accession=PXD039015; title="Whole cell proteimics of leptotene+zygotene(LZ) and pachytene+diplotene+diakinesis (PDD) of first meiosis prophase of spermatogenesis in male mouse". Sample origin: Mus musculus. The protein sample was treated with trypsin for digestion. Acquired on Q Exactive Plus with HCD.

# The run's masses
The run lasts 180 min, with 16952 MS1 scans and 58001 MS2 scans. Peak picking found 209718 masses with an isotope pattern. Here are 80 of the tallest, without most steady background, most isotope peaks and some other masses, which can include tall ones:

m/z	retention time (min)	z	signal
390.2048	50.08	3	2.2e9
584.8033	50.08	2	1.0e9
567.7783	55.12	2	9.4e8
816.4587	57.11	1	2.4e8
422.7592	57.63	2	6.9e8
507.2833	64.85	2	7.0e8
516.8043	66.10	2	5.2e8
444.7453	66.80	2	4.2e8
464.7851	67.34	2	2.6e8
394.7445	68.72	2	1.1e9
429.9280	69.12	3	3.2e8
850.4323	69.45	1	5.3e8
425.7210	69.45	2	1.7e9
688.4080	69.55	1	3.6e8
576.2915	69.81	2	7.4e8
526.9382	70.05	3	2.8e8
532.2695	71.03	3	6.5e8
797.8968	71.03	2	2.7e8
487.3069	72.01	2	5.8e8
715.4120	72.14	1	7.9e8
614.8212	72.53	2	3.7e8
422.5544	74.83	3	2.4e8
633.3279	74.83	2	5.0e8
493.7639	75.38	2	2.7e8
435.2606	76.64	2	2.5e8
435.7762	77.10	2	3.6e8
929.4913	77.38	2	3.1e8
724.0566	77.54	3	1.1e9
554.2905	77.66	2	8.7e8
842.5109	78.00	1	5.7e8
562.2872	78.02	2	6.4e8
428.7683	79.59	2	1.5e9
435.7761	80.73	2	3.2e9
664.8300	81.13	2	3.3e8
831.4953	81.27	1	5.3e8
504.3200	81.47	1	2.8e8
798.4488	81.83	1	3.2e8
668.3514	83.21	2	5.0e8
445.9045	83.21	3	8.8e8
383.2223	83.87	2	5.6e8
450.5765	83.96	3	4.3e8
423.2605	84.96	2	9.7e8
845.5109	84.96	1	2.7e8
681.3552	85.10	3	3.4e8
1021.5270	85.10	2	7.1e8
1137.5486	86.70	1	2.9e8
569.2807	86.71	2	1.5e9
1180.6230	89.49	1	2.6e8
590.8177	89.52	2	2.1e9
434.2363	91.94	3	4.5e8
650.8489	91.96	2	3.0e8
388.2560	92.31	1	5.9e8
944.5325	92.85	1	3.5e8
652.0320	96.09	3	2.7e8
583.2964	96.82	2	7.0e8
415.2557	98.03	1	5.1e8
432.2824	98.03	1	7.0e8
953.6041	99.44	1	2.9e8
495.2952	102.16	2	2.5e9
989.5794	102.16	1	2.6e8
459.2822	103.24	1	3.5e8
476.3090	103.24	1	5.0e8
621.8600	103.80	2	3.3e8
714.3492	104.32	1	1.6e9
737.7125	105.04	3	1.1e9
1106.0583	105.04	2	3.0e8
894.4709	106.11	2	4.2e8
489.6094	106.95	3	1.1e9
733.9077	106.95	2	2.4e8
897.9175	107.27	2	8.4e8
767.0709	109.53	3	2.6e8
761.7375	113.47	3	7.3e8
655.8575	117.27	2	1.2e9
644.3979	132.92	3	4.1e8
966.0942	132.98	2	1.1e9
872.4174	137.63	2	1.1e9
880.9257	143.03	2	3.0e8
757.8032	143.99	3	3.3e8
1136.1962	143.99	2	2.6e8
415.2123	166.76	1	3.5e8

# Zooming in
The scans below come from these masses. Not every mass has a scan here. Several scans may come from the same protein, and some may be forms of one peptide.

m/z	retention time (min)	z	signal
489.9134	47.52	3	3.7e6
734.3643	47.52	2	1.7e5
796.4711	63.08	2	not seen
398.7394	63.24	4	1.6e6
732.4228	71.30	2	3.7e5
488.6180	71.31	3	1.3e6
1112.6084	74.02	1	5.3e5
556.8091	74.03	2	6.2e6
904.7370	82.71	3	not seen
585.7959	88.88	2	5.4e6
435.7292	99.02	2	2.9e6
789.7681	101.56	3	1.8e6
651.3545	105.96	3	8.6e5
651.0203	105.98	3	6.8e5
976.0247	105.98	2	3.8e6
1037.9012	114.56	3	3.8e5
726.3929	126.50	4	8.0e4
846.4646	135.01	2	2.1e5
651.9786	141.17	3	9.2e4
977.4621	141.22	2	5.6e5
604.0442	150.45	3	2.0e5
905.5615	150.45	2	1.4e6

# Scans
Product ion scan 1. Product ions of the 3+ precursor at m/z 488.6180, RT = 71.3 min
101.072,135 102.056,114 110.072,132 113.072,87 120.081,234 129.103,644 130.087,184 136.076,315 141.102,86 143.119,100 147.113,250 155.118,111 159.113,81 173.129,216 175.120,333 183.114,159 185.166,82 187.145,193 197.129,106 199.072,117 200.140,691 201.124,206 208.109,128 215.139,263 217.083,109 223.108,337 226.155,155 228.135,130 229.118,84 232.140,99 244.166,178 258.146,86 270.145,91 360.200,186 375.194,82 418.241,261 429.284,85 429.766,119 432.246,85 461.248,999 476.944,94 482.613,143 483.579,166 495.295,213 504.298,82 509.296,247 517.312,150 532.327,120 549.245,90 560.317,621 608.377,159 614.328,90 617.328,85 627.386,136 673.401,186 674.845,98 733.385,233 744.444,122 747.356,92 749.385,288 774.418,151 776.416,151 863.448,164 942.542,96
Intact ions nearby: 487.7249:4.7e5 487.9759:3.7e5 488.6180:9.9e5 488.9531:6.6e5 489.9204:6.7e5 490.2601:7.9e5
Best hit: QPAPKPTALVTQGR
Certainty: near certain
Lower-ranked matches: none
Source protein: Mediator of DNA damage checkpoint protein 1 (Mdc1, Q5PSV9)
Assignments:
175.120  y1 +R
232.140  y2 +G
360.200  y3 +Q
461.248  y4 +T
560.317  y5 +V
673.401  y6 +L
744.444  y7 +A
942.542  y9 +PT
208.109  b2-H2O
504.298  b5-H2O
774.418  b8-NH3
101.072  a1
482.613  precursor-H2O^3
270.145  int PTA
495.295  int PKPTA
608.377  int PKPTAL

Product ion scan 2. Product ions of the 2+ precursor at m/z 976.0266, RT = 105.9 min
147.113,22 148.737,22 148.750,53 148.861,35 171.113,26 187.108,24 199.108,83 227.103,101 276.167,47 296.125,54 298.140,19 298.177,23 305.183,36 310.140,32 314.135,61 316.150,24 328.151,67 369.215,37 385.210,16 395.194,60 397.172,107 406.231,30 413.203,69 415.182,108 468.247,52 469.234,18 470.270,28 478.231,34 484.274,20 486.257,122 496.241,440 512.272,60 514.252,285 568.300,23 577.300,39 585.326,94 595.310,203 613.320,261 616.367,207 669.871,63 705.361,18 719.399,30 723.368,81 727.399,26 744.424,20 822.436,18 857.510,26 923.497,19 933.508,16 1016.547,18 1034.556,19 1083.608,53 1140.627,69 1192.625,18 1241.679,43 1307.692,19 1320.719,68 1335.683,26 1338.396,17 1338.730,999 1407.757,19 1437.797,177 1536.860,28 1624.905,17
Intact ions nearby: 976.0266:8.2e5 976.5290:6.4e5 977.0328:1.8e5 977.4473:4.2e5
Best hit: TPESVVPTGPELQPLTSAK
Certainty: near certain
Lower-ranked matches: none
Source protein: Mediator of DNA damage checkpoint protein 1 (Mdc1, Q5PSV9)
Assignments:
147.113  y1 +K
305.183  y3 +SA
406.231  y4 +T
616.367  y6 +PL
744.424  y7 +Q
857.510  y8 +L
1083.608  y10 +PE
1140.627  y11 +G
1241.679  y12 +T
1338.730  y13 +P
669.871  y13^2
1437.797  y14 +V
719.399  y14^2
1536.860  y15 +V
199.108  b2 +TP
328.151  b3 +E
415.182  b4 +S
514.252  b5 +V
613.320  b6 +V
1335.683  b13
727.399  y7-NH3
1320.719  y13-H2O
310.140  b3-H2O
397.172  b4-H2O
496.241  b5-H2O
595.310  b6-H2O
171.113  a2
486.257  a5
585.326  a6
1307.692  a13
187.108  int SV
227.103  int PE
296.125  int PES-H2O
298.140  int ESV-H2O
298.177  int VPT
314.135  int PES
316.150  int ESV
413.203  int PESV
468.247  int PELQ
512.272  int PESVV

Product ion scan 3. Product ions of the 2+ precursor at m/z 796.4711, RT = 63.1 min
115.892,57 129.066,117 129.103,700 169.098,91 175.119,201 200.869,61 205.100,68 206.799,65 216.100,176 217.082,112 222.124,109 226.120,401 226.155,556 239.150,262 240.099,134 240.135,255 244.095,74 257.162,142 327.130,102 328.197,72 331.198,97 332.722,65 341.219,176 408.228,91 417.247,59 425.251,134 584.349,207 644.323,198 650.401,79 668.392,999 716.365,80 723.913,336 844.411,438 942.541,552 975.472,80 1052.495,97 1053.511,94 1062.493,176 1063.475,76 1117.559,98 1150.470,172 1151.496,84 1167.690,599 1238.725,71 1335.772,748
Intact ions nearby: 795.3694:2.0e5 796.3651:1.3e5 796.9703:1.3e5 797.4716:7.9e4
Best hit: KQPAPKPTALVTQGR
Certainty: very likely
Lower-ranked matches: none
Source protein: Mediator of DNA damage checkpoint protein 1 (Mdc1, Q5PSV9)
Assignments:
175.119  y1 +R
942.541  y9
1167.690  y11 +PK
584.349  y11^2
1238.725  y12 +A
1335.772  y13 +P
668.392  y13^2
257.162  b2 +KQ
425.251  b4 +PA
650.401  b6 +PK
723.913  y14-NH3^2
239.150  b2-H2O
240.135  b2-NH3
408.228  b4-NH3
169.098  int PA
226.120  int QP
226.155  int PK

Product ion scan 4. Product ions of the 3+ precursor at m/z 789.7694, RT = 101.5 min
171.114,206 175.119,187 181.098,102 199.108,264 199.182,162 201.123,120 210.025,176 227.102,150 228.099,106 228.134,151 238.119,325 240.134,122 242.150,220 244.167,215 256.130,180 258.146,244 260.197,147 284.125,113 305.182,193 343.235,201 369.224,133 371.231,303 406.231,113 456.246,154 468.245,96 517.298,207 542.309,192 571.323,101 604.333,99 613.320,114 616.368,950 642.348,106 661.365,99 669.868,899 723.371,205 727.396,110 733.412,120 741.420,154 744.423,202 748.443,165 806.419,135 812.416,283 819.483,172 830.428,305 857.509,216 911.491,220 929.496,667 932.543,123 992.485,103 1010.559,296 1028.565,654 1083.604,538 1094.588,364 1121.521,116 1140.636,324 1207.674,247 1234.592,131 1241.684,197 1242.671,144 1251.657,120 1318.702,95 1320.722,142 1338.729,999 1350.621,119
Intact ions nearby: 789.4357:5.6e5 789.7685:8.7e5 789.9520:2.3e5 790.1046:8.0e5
Best hit: SSIKTPESVVPTGPELQPLTSAK via the M+1 peak
Certainty: near certain
Lower-ranked matches: none
Source protein: Mediator of DNA damage checkpoint protein 1 (Mdc1, Q5PSV9)
Assignments:
305.182  y3 +SAK
406.231  y4 +T
616.368  y6 +PL
744.423  y7 +Q
857.509  y8 +L
1083.604  y10 +PE
542.309  y10^2
1140.636  y11 +G
1241.684  y12 +T
1338.729  y13 +P
669.868  y13^2
517.298  b5
830.428  b8 +PES
929.496  b9 +V
1028.565  b10 +V
642.348  b13^2 +PTG
201.123  y2-NH3
727.396  y7-NH3
1320.722  y13-H2O
812.416  b8-H2O
911.491  b9-H2O
456.246  b9-H2O^2
1010.559  b10-H2O
171.114  int TP-CO
181.098  int TP-H2O
199.108  int TP
227.102  int PE
238.119  int PTG-H2O
242.150  int LQ
256.130  int PTG
284.125  int GPE
343.235  int IKT
468.245  int PELQ

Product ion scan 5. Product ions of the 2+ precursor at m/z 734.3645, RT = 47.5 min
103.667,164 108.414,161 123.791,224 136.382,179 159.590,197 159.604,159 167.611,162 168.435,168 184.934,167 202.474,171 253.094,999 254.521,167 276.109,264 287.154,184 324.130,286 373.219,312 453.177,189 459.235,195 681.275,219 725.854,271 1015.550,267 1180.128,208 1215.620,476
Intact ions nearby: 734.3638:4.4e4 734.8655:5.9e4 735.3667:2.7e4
Best hit: DHAEEVTQGKPTR
Certainty: very likely
Lower-ranked matches: none
Source protein: Mediator of DNA damage checkpoint protein 1 (Mdc1, Q5PSV9)
Assignments:
373.219  y3 +PTR
1015.550  y9
1215.620  y11 +AE
253.094  b2 +DH
324.130  b3 +A
453.177  b4 +E
681.275  b6 +EV
725.854  precursor-NH3^2

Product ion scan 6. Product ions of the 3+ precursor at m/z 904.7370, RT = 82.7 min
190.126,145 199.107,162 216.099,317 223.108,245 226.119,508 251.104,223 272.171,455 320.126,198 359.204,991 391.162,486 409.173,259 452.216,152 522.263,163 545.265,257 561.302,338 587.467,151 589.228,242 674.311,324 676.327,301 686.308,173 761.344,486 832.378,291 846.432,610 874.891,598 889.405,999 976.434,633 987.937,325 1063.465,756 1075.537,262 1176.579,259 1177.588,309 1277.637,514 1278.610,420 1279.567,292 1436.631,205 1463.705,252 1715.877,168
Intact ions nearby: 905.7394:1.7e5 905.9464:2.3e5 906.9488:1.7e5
Best hit: SYSALSEPEPQSSASQSSGASEADSPR
Certainty: near certain
Lower-ranked matches: none
Source protein: Mediator of DNA damage checkpoint protein 1 (Mdc1, Q5PSV9)
Assignments:
272.171  y2 +PR
359.204  y3 +S
545.265  y5 +AD
674.311  y6 +E
761.344  y7 +S
832.378  y8 +A
889.405  y9 +G
976.434  y10 +S
1063.465  y11 +S
1436.631  y15
874.891  y18^2 +PQS
987.937  y20^2 +PE
251.104  b2 +SY
409.173  b4 +SA
522.263  b5 +L
320.126  b3-H2O
391.162  b4-H2O
223.108  a2
216.099  int QS
226.119  int PQ
452.216  int PEPQ

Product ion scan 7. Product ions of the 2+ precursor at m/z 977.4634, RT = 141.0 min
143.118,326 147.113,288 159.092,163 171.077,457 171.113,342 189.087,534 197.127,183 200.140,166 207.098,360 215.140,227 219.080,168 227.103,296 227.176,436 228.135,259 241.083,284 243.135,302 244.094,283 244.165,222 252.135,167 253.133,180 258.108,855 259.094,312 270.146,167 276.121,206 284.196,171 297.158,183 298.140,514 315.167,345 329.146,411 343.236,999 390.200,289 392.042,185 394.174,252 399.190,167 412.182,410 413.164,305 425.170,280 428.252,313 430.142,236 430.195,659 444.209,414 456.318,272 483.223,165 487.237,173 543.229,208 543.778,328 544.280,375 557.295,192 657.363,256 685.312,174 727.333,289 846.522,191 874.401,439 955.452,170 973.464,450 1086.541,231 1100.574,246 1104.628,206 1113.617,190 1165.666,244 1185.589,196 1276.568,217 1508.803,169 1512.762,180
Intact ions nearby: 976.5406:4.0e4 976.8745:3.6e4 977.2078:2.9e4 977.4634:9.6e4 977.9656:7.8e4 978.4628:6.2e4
Best hit: QEATPEAFVLSNLEMSST
Certainty: near certain
Lower-ranked matches: none
Source protein: Mediator of DNA damage checkpoint protein 1 (Mdc1, Q5PSV9)
Assignments:
207.098  y2 +ST
425.170  y4 +MS
258.108  b2 +QE
329.146  b3 +A
430.195  b4 +T
727.333  b7 +PEA
874.401  b8 +F
973.464  b9 +V
1086.541  b10 +L
189.087  y2-H2O
276.121  y3-H2O
241.083  b2-NH3
412.182  b4-H2O
413.164  b4-NH3
955.452  b9-H2O
252.135  int ATP-H2O
270.146  int ATP
297.158  int LSN-H2O
298.140  int PEA
315.167  int LSN
399.190  int EATP
428.252  int LSNL
444.209  int SNLE
544.280  int PEAFV
657.363  int PEAFVL

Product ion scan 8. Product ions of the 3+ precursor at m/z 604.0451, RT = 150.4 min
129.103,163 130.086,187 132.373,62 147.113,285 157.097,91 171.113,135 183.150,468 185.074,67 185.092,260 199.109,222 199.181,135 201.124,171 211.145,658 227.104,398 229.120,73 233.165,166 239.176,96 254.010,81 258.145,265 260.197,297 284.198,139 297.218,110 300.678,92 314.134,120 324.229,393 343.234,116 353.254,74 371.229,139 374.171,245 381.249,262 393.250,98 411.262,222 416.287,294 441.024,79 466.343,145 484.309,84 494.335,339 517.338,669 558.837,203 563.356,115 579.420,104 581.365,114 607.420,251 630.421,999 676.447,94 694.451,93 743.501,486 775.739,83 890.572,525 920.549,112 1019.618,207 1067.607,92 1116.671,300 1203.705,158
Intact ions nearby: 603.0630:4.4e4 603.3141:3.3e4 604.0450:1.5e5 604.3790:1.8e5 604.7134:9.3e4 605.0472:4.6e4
Best hit: LGLPLLSPEFLLTGVLK
Certainty: near certain
Lower-ranked matches: none
Source protein: Mediator of DNA damage checkpoint protein 1 (Mdc1, Q5PSV9)
Assignments:
147.113  y1 +K
260.197  y2 +L
416.287  y4 +GV
517.338  y5 +T
630.421  y6 +L
743.501  y7 +L
890.572  y8 +F
1019.618  y9 +E
1116.671  y10 +P
558.837  y10^2
1203.705  y11 +S
171.113  b2 +LG
284.198  b3 +L
381.249  b4 +P
494.335  b5 +L
607.420  b6 +L
694.451  b7 +S
920.549  b9 +PE
1067.607  b10 +F
129.103  y1-H2O
130.086  y1-NH3
676.447  b7-H2O
353.254  a4
466.343  a5
579.420  a6
157.097  int GV
183.150  int LP-CO
185.092  int SP
199.109  int PE-CO
201.124  int LS
211.145  int LP
227.104  int PE
258.145  int TGV
314.134  int SPE
324.229  int LPL
371.229  int LTGV
374.171  int PEF
411.262  int PLLS

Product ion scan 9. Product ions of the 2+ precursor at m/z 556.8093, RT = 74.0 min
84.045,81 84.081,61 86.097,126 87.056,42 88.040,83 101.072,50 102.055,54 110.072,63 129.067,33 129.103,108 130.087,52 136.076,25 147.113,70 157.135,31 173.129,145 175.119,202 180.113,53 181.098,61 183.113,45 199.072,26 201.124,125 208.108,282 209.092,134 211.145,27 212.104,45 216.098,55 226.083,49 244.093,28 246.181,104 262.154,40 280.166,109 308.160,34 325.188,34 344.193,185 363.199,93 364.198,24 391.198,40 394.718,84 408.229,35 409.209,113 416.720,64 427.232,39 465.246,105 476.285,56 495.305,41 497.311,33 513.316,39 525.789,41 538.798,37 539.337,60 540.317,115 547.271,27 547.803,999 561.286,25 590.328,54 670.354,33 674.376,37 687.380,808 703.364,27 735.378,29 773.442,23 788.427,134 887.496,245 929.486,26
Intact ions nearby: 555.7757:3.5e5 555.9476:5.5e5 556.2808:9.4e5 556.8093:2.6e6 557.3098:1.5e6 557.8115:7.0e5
Best hit: QPVTPNLTSR
Certainty: near certain
Lower-ranked matches: none
Source protein: Mediator of DNA damage checkpoint protein 1 (Mdc1, Q5PSV9)
Assignments:
175.119  y1 +R
262.154  y2 +S
363.199  y3 +T
476.285  y4 +L
590.328  y5 +N
687.380  y6 +P
344.193  y6^2
788.427  y7 +T
394.718  y7^2
887.496  y8 +V
325.188  b3 +QPV
670.354  y6-NH3
208.108  b2-H2O
209.092  b2-NH3
308.160  b3-NH3
408.229  b4-H2O
409.209  b4-NH3
101.072  a1
547.803  precursor-H2O^2
173.129  int VT-CO
183.113  int VT-H2O
201.124  int VT
212.104  int PN
84.045  imm Q-NH3
86.097  imm L/I
87.056  imm N

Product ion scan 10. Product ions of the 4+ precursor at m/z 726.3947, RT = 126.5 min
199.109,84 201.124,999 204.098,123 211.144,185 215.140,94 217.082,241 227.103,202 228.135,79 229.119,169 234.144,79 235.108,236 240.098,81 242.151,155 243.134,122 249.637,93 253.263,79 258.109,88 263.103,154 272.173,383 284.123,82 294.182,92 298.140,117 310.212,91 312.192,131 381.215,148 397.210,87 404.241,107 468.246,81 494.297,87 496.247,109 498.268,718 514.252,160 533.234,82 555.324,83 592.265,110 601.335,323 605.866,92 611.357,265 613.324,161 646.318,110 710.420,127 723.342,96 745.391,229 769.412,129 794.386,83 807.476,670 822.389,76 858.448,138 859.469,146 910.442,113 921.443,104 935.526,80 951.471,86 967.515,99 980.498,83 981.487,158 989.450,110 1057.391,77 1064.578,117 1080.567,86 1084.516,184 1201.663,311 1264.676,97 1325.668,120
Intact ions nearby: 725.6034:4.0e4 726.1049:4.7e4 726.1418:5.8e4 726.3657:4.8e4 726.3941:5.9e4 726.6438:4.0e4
Best hit: TPESVVSTGPELQPLTSIEQPVIPEPR via the M+2 peak
Certainty: near certain
Lower-ranked matches: none
Source protein: Mediator of DNA damage checkpoint protein 1 (Mdc1, Q5PSV9)
Assignments:
272.173  y2 +PR
498.268  y4 +PE
249.637  y4^2
611.357  y5 +I
710.420  y6 +V
807.476  y7 +P
404.241  y7^2
935.526  y8 +Q
1064.578  y9 +E
1264.676  y11 +SI
199.109  b2 +TP
514.252  b5 +ESV
613.324  b6 +V
1084.516  b11
1325.668  b13 +LQ
496.247  b5-H2O
967.515  precursor^3
284.123  int GPE
294.182  int PLT-H2O
310.212  int PVI
312.192  int PLT
397.210  int GPEL
468.246  int PELQ

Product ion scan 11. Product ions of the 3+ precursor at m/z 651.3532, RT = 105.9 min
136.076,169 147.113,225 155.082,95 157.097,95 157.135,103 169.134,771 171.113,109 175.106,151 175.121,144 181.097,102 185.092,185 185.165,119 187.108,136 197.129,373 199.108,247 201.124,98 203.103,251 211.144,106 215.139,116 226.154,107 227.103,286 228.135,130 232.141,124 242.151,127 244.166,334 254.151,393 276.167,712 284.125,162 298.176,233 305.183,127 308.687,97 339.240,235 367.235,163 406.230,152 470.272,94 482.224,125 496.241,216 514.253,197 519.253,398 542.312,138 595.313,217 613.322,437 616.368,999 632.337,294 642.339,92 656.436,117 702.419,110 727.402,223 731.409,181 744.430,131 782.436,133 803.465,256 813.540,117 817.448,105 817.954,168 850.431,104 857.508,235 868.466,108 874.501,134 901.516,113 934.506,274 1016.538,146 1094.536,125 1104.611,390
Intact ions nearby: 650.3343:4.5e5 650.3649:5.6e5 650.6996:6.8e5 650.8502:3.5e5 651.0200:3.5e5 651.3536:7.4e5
Best hit: TPESVVPTGPELQPLTSAK via the M+1 peak
Certainty: near certain
Lower-ranked matches: none
Source protein: Mediator of DNA damage checkpoint protein 1 (Mdc1, Q5PSV9)
Assignments:
147.113  y1 +K
305.183  y3 +SA
406.230  y4 +T
616.368  y6 +PL
308.687  y6^2
744.430  y7 +Q
857.508  y8 +L
542.312  y10^2 +PE
199.108  b2 +TP
514.253  b5 +ESV
613.322  b6 +V
1094.536  b11
201.124  y2-NH3
727.402  y7-NH3
868.466  y17-NH3^2
181.097  b2-H2O
496.241  b5-H2O
595.313  b6-H2O
850.431  b9-H2O
171.113  a2
284.125  int GPE
298.176  int VPT
482.224  int PTGPE

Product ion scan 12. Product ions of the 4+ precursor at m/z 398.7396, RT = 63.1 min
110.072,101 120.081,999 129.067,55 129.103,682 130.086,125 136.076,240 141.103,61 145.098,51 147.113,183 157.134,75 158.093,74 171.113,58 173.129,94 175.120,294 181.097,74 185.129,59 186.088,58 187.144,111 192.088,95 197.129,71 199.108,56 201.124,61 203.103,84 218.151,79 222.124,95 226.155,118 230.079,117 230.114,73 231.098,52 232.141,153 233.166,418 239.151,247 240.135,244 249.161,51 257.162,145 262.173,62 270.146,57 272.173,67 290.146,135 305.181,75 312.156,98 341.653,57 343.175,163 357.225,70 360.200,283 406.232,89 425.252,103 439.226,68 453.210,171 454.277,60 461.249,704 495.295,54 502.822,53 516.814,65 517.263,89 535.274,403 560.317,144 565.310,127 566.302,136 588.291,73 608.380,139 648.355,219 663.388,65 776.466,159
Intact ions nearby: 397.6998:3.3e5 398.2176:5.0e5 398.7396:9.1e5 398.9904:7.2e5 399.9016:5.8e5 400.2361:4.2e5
The same neutral mass as scan 3, at another charge and at about the same time. Shared peaks include that scan's b2, b4 and y1.
Best hit: KQPAPKPTALVTQGR
Certainty: near certain
Lower-ranked matches: none
Source protein: Mediator of DNA damage checkpoint protein 1 (Mdc1, Q5PSV9)
Assignments:
175.120  y1 +R
232.141  y2 +G
360.200  y3 +Q
461.249  y4 +T
560.317  y5 +V
257.162  b2 +KQ
425.252  b4 +PA
516.814  b10^2
158.093  y1-NH3
343.175  y3-NH3
222.124  y4-H2O^2
239.151  b2-H2O
240.135  b2-NH3
270.146  int PTA
495.295  int PKPTA
608.380  int PKPTAL

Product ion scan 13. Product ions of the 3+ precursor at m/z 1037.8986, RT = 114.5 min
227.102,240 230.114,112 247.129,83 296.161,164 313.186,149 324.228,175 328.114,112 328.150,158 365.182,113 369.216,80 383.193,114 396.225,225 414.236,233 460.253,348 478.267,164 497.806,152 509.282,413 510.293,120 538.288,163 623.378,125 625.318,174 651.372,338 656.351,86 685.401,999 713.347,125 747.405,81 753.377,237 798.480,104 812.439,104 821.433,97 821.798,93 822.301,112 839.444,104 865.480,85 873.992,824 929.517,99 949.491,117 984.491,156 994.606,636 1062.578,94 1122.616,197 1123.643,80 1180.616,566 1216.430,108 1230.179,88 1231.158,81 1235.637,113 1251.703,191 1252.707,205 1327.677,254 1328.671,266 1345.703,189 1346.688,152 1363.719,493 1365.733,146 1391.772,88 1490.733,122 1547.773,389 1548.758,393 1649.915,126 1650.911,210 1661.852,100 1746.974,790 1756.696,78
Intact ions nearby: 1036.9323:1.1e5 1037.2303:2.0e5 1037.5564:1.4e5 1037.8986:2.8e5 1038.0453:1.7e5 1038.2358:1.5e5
Best hit: TPEPLISTGPELQPPTSIEQPVIPKPTSR via the M+2 peak
Certainty: very likely
Lower-ranked matches: none
Source protein: Mediator of DNA damage checkpoint protein 1 (Mdc1, Q5PSV9)
Assignments:
460.253  y4
685.401  y6 +PK
798.480  y7 +I
994.606  y9 +PV
497.806  y9^2
1251.703  y11 +EQ
1649.915  y15
1746.974  y16 +P
873.992  y16^2
1391.772  y26^2
328.150  b3 +TPE
538.288  b5 +PL
651.372  b6 +I
839.444  b8 +ST
1235.637  b12
1363.719  b13 +Q
865.480  y16-NH3^2
929.517  y17-NH3^2
821.433  b8-H2O
1345.703  b13-H2O
1346.688  b13-NH3
1365.733  b26-NH3^2
510.293  a5
623.378  a6
227.102  int PE
296.161  int PPT
324.228  int PLI
383.193  int PPTS
414.236  int KPTS
625.318  int PPTSIE
1252.707  y11 isotope
1650.911  y15 isotope

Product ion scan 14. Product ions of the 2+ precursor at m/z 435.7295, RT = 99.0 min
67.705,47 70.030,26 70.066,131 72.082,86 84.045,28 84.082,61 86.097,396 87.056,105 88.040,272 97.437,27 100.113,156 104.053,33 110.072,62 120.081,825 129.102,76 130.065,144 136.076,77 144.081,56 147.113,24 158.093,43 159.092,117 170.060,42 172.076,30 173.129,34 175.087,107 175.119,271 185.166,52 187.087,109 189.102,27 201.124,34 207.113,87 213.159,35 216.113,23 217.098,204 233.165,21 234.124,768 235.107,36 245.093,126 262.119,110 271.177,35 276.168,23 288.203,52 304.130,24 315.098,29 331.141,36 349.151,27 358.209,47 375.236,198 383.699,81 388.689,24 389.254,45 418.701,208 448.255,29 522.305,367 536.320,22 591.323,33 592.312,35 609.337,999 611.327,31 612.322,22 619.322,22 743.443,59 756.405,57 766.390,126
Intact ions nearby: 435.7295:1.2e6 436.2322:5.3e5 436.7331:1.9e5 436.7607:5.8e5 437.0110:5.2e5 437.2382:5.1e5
Best hit: NFSFSLR
Certainty: near certain
Lower-ranked matches: none
Source protein: Mediator of DNA damage checkpoint protein 1 (Mdc1, Q5PSV9)
Assignments:
175.119  y1 +R
288.203  y2 +L
375.236  y3 +S
522.305  y4 +F
609.337  y5 +S
756.405  y6 +F
262.119  b2 +NF
349.151  b3 +S
158.093  y1-NH3
271.177  y2-NH3
358.209  y3-NH3
591.323  y5-H2O
592.312  y5-NH3
245.093  b2-NH3
331.141  b3-H2O
87.056  a1
234.124  a2
173.129  int SL-CO
201.124  int SL
207.113  int FS-CO
217.098  int FS-H2O
235.107  int FS
86.097  imm L/I
120.081  imm F

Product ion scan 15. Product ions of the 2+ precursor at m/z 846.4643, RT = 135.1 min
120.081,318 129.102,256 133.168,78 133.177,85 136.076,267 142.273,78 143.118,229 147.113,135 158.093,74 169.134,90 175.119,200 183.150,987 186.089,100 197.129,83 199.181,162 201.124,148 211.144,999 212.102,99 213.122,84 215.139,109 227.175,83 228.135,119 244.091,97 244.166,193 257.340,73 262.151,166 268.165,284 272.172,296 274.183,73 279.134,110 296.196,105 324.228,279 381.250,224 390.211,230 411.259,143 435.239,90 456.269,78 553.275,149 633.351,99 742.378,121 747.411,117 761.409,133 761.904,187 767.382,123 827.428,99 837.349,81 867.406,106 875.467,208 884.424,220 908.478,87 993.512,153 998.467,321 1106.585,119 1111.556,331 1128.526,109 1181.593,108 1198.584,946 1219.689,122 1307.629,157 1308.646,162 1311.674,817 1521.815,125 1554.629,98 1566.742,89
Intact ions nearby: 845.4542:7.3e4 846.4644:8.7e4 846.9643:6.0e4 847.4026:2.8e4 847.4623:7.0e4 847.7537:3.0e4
Best hit: GIPILSLNW(+31.99)LYQSR
Certainty: very likely
Lower-ranked matches: none
Source protein: Mediator of DNA damage checkpoint protein 1 (Mdc1, Q5PSV9)
Assignments:
175.119  y1 +R
262.151  y2 +S
390.211  y3 +Q
553.275  y4 +Y
884.424  y6 +W(+31.99)L
998.467  y7 +N
1111.556  y8 +L
1198.584  y9 +S
1311.674  y10 +L
1521.815  y12 +PI
761.409  y12^2
268.165  b3 +GIP
381.250  b4 +I
158.093  y1-NH3
867.406  y6-NH3
143.118  a2
324.228  int IPI
411.259  int PILS
136.076  imm Y
761.904  y12^2 isotope

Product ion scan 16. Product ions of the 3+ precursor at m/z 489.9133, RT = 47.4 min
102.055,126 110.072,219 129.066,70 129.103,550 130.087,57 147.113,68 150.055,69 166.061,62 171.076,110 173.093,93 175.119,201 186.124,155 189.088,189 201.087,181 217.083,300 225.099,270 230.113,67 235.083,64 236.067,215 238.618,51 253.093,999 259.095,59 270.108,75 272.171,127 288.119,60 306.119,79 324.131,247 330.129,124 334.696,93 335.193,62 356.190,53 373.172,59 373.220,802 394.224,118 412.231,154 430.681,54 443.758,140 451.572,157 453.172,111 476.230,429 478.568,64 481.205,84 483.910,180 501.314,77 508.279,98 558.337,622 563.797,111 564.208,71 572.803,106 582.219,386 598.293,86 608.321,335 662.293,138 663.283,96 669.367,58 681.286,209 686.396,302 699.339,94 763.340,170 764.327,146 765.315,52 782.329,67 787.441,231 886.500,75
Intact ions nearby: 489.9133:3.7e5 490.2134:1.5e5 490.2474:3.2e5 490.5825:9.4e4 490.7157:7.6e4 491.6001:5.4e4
Same neutral mass as scan 5, at another charge and at about the same time. Recurring here: scan 5's b2, b3, b4, b6 and y3.
Best hit: DHAEEVTQGKPTR
Certainty: near certain
Lower-ranked matches: none
Source protein: Mediator of DNA damage checkpoint protein 1 (Mdc1, Q5PSV9)
Assignments:
175.119  y1 +R
373.220  y3 +PT
501.314  y4 +K
558.337  y5 +G
686.396  y6 +Q
787.441  y7 +T
394.224  y7^2
886.500  y8 +V
443.758  y8^2
508.279  y9^2 +E
572.803  y10^2 +E
608.321  y11^2 +A
451.572  y12^3 +H
253.093  b2 +DH
324.131  b3 +A
453.172  b4 +E
582.219  b5 +E
681.286  b6 +V
782.329  b7 +T
356.190  y3-NH3
669.367  y6-NH3
334.696  y6-H2O^2
335.193  y6-NH3^2
563.797  y10-H2O^2
235.083  b2-H2O
306.119  b3-H2O
564.208  b5-H2O
663.283  b6-H2O
764.327  b7-H2O
225.099  a2
483.910  precursor-H2O^3
173.093  int AE-CO
186.124  int GK
201.087  int AE
230.113  int TQ
259.095  int EE
330.129  int AEE
102.055  imm E
110.072  imm H

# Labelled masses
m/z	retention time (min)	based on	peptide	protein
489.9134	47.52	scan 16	DHAEEVTQGKPTR	Mdc1
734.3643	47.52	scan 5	DHAEEVTQGKPTR	Mdc1
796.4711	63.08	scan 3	KQPAPKPTALVTQGR	Mdc1
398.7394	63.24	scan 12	KQPAPKPTALVTQGR	Mdc1
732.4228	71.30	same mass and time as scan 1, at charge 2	QPAPKPTALVTQGR	Mdc1
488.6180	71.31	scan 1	QPAPKPTALVTQGR	Mdc1
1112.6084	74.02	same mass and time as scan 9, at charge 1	QPVTPNLTSR	Mdc1
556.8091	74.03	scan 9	QPVTPNLTSR	Mdc1
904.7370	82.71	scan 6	SYSALSEPEPQSSASQSSGASEADSPR	Mdc1
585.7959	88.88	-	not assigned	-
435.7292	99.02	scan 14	NFSFSLR	Mdc1
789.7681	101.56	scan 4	SSIKTPESVVPTGPELQPLTSAK via the M+1 peak	Mdc1
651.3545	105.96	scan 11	TPESVVPTGPELQPLTSAK via the M+1 peak	Mdc1
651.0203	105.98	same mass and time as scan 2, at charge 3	TPESVVPTGPELQPLTSAK	Mdc1
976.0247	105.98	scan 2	TPESVVPTGPELQPLTSAK	Mdc1
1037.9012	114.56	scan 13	TPEPLISTGPELQPPTSIEQPVIPKPTSR via the M+2 peak	Mdc1
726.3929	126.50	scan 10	TPESVVSTGPELQPLTSIEQPVIPEPR via the M+2 peak	Mdc1
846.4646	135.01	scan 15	GIPILSLNW(+31.99)LYQSR	Mdc1
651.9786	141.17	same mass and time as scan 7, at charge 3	QEATPEAFVLSNLEMSST	Mdc1
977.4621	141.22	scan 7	QEATPEAFVLSNLEMSST	Mdc1
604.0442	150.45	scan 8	LGLPLLSPEFLLTGVLK	Mdc1
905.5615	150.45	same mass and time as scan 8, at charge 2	LGLPLLSPEFLLTGVLK	Mdc1

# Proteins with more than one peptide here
- Scans 1, 2, 3, 4, 5, 6, 7, 8, 9, 10, 11, 12, 13, 14, 15 and 16: 13 peptides of Mediator of DNA damage checkpoint protein 1 (Mdc1, Q5PSV9). These scans cover residues 1132-1160, 1173-1199, 1208-1240, 1308-1322, 1419-1445, 1487-1499, 1562-1575, 1596-1602 and 1673-1707 of its 1707 residues.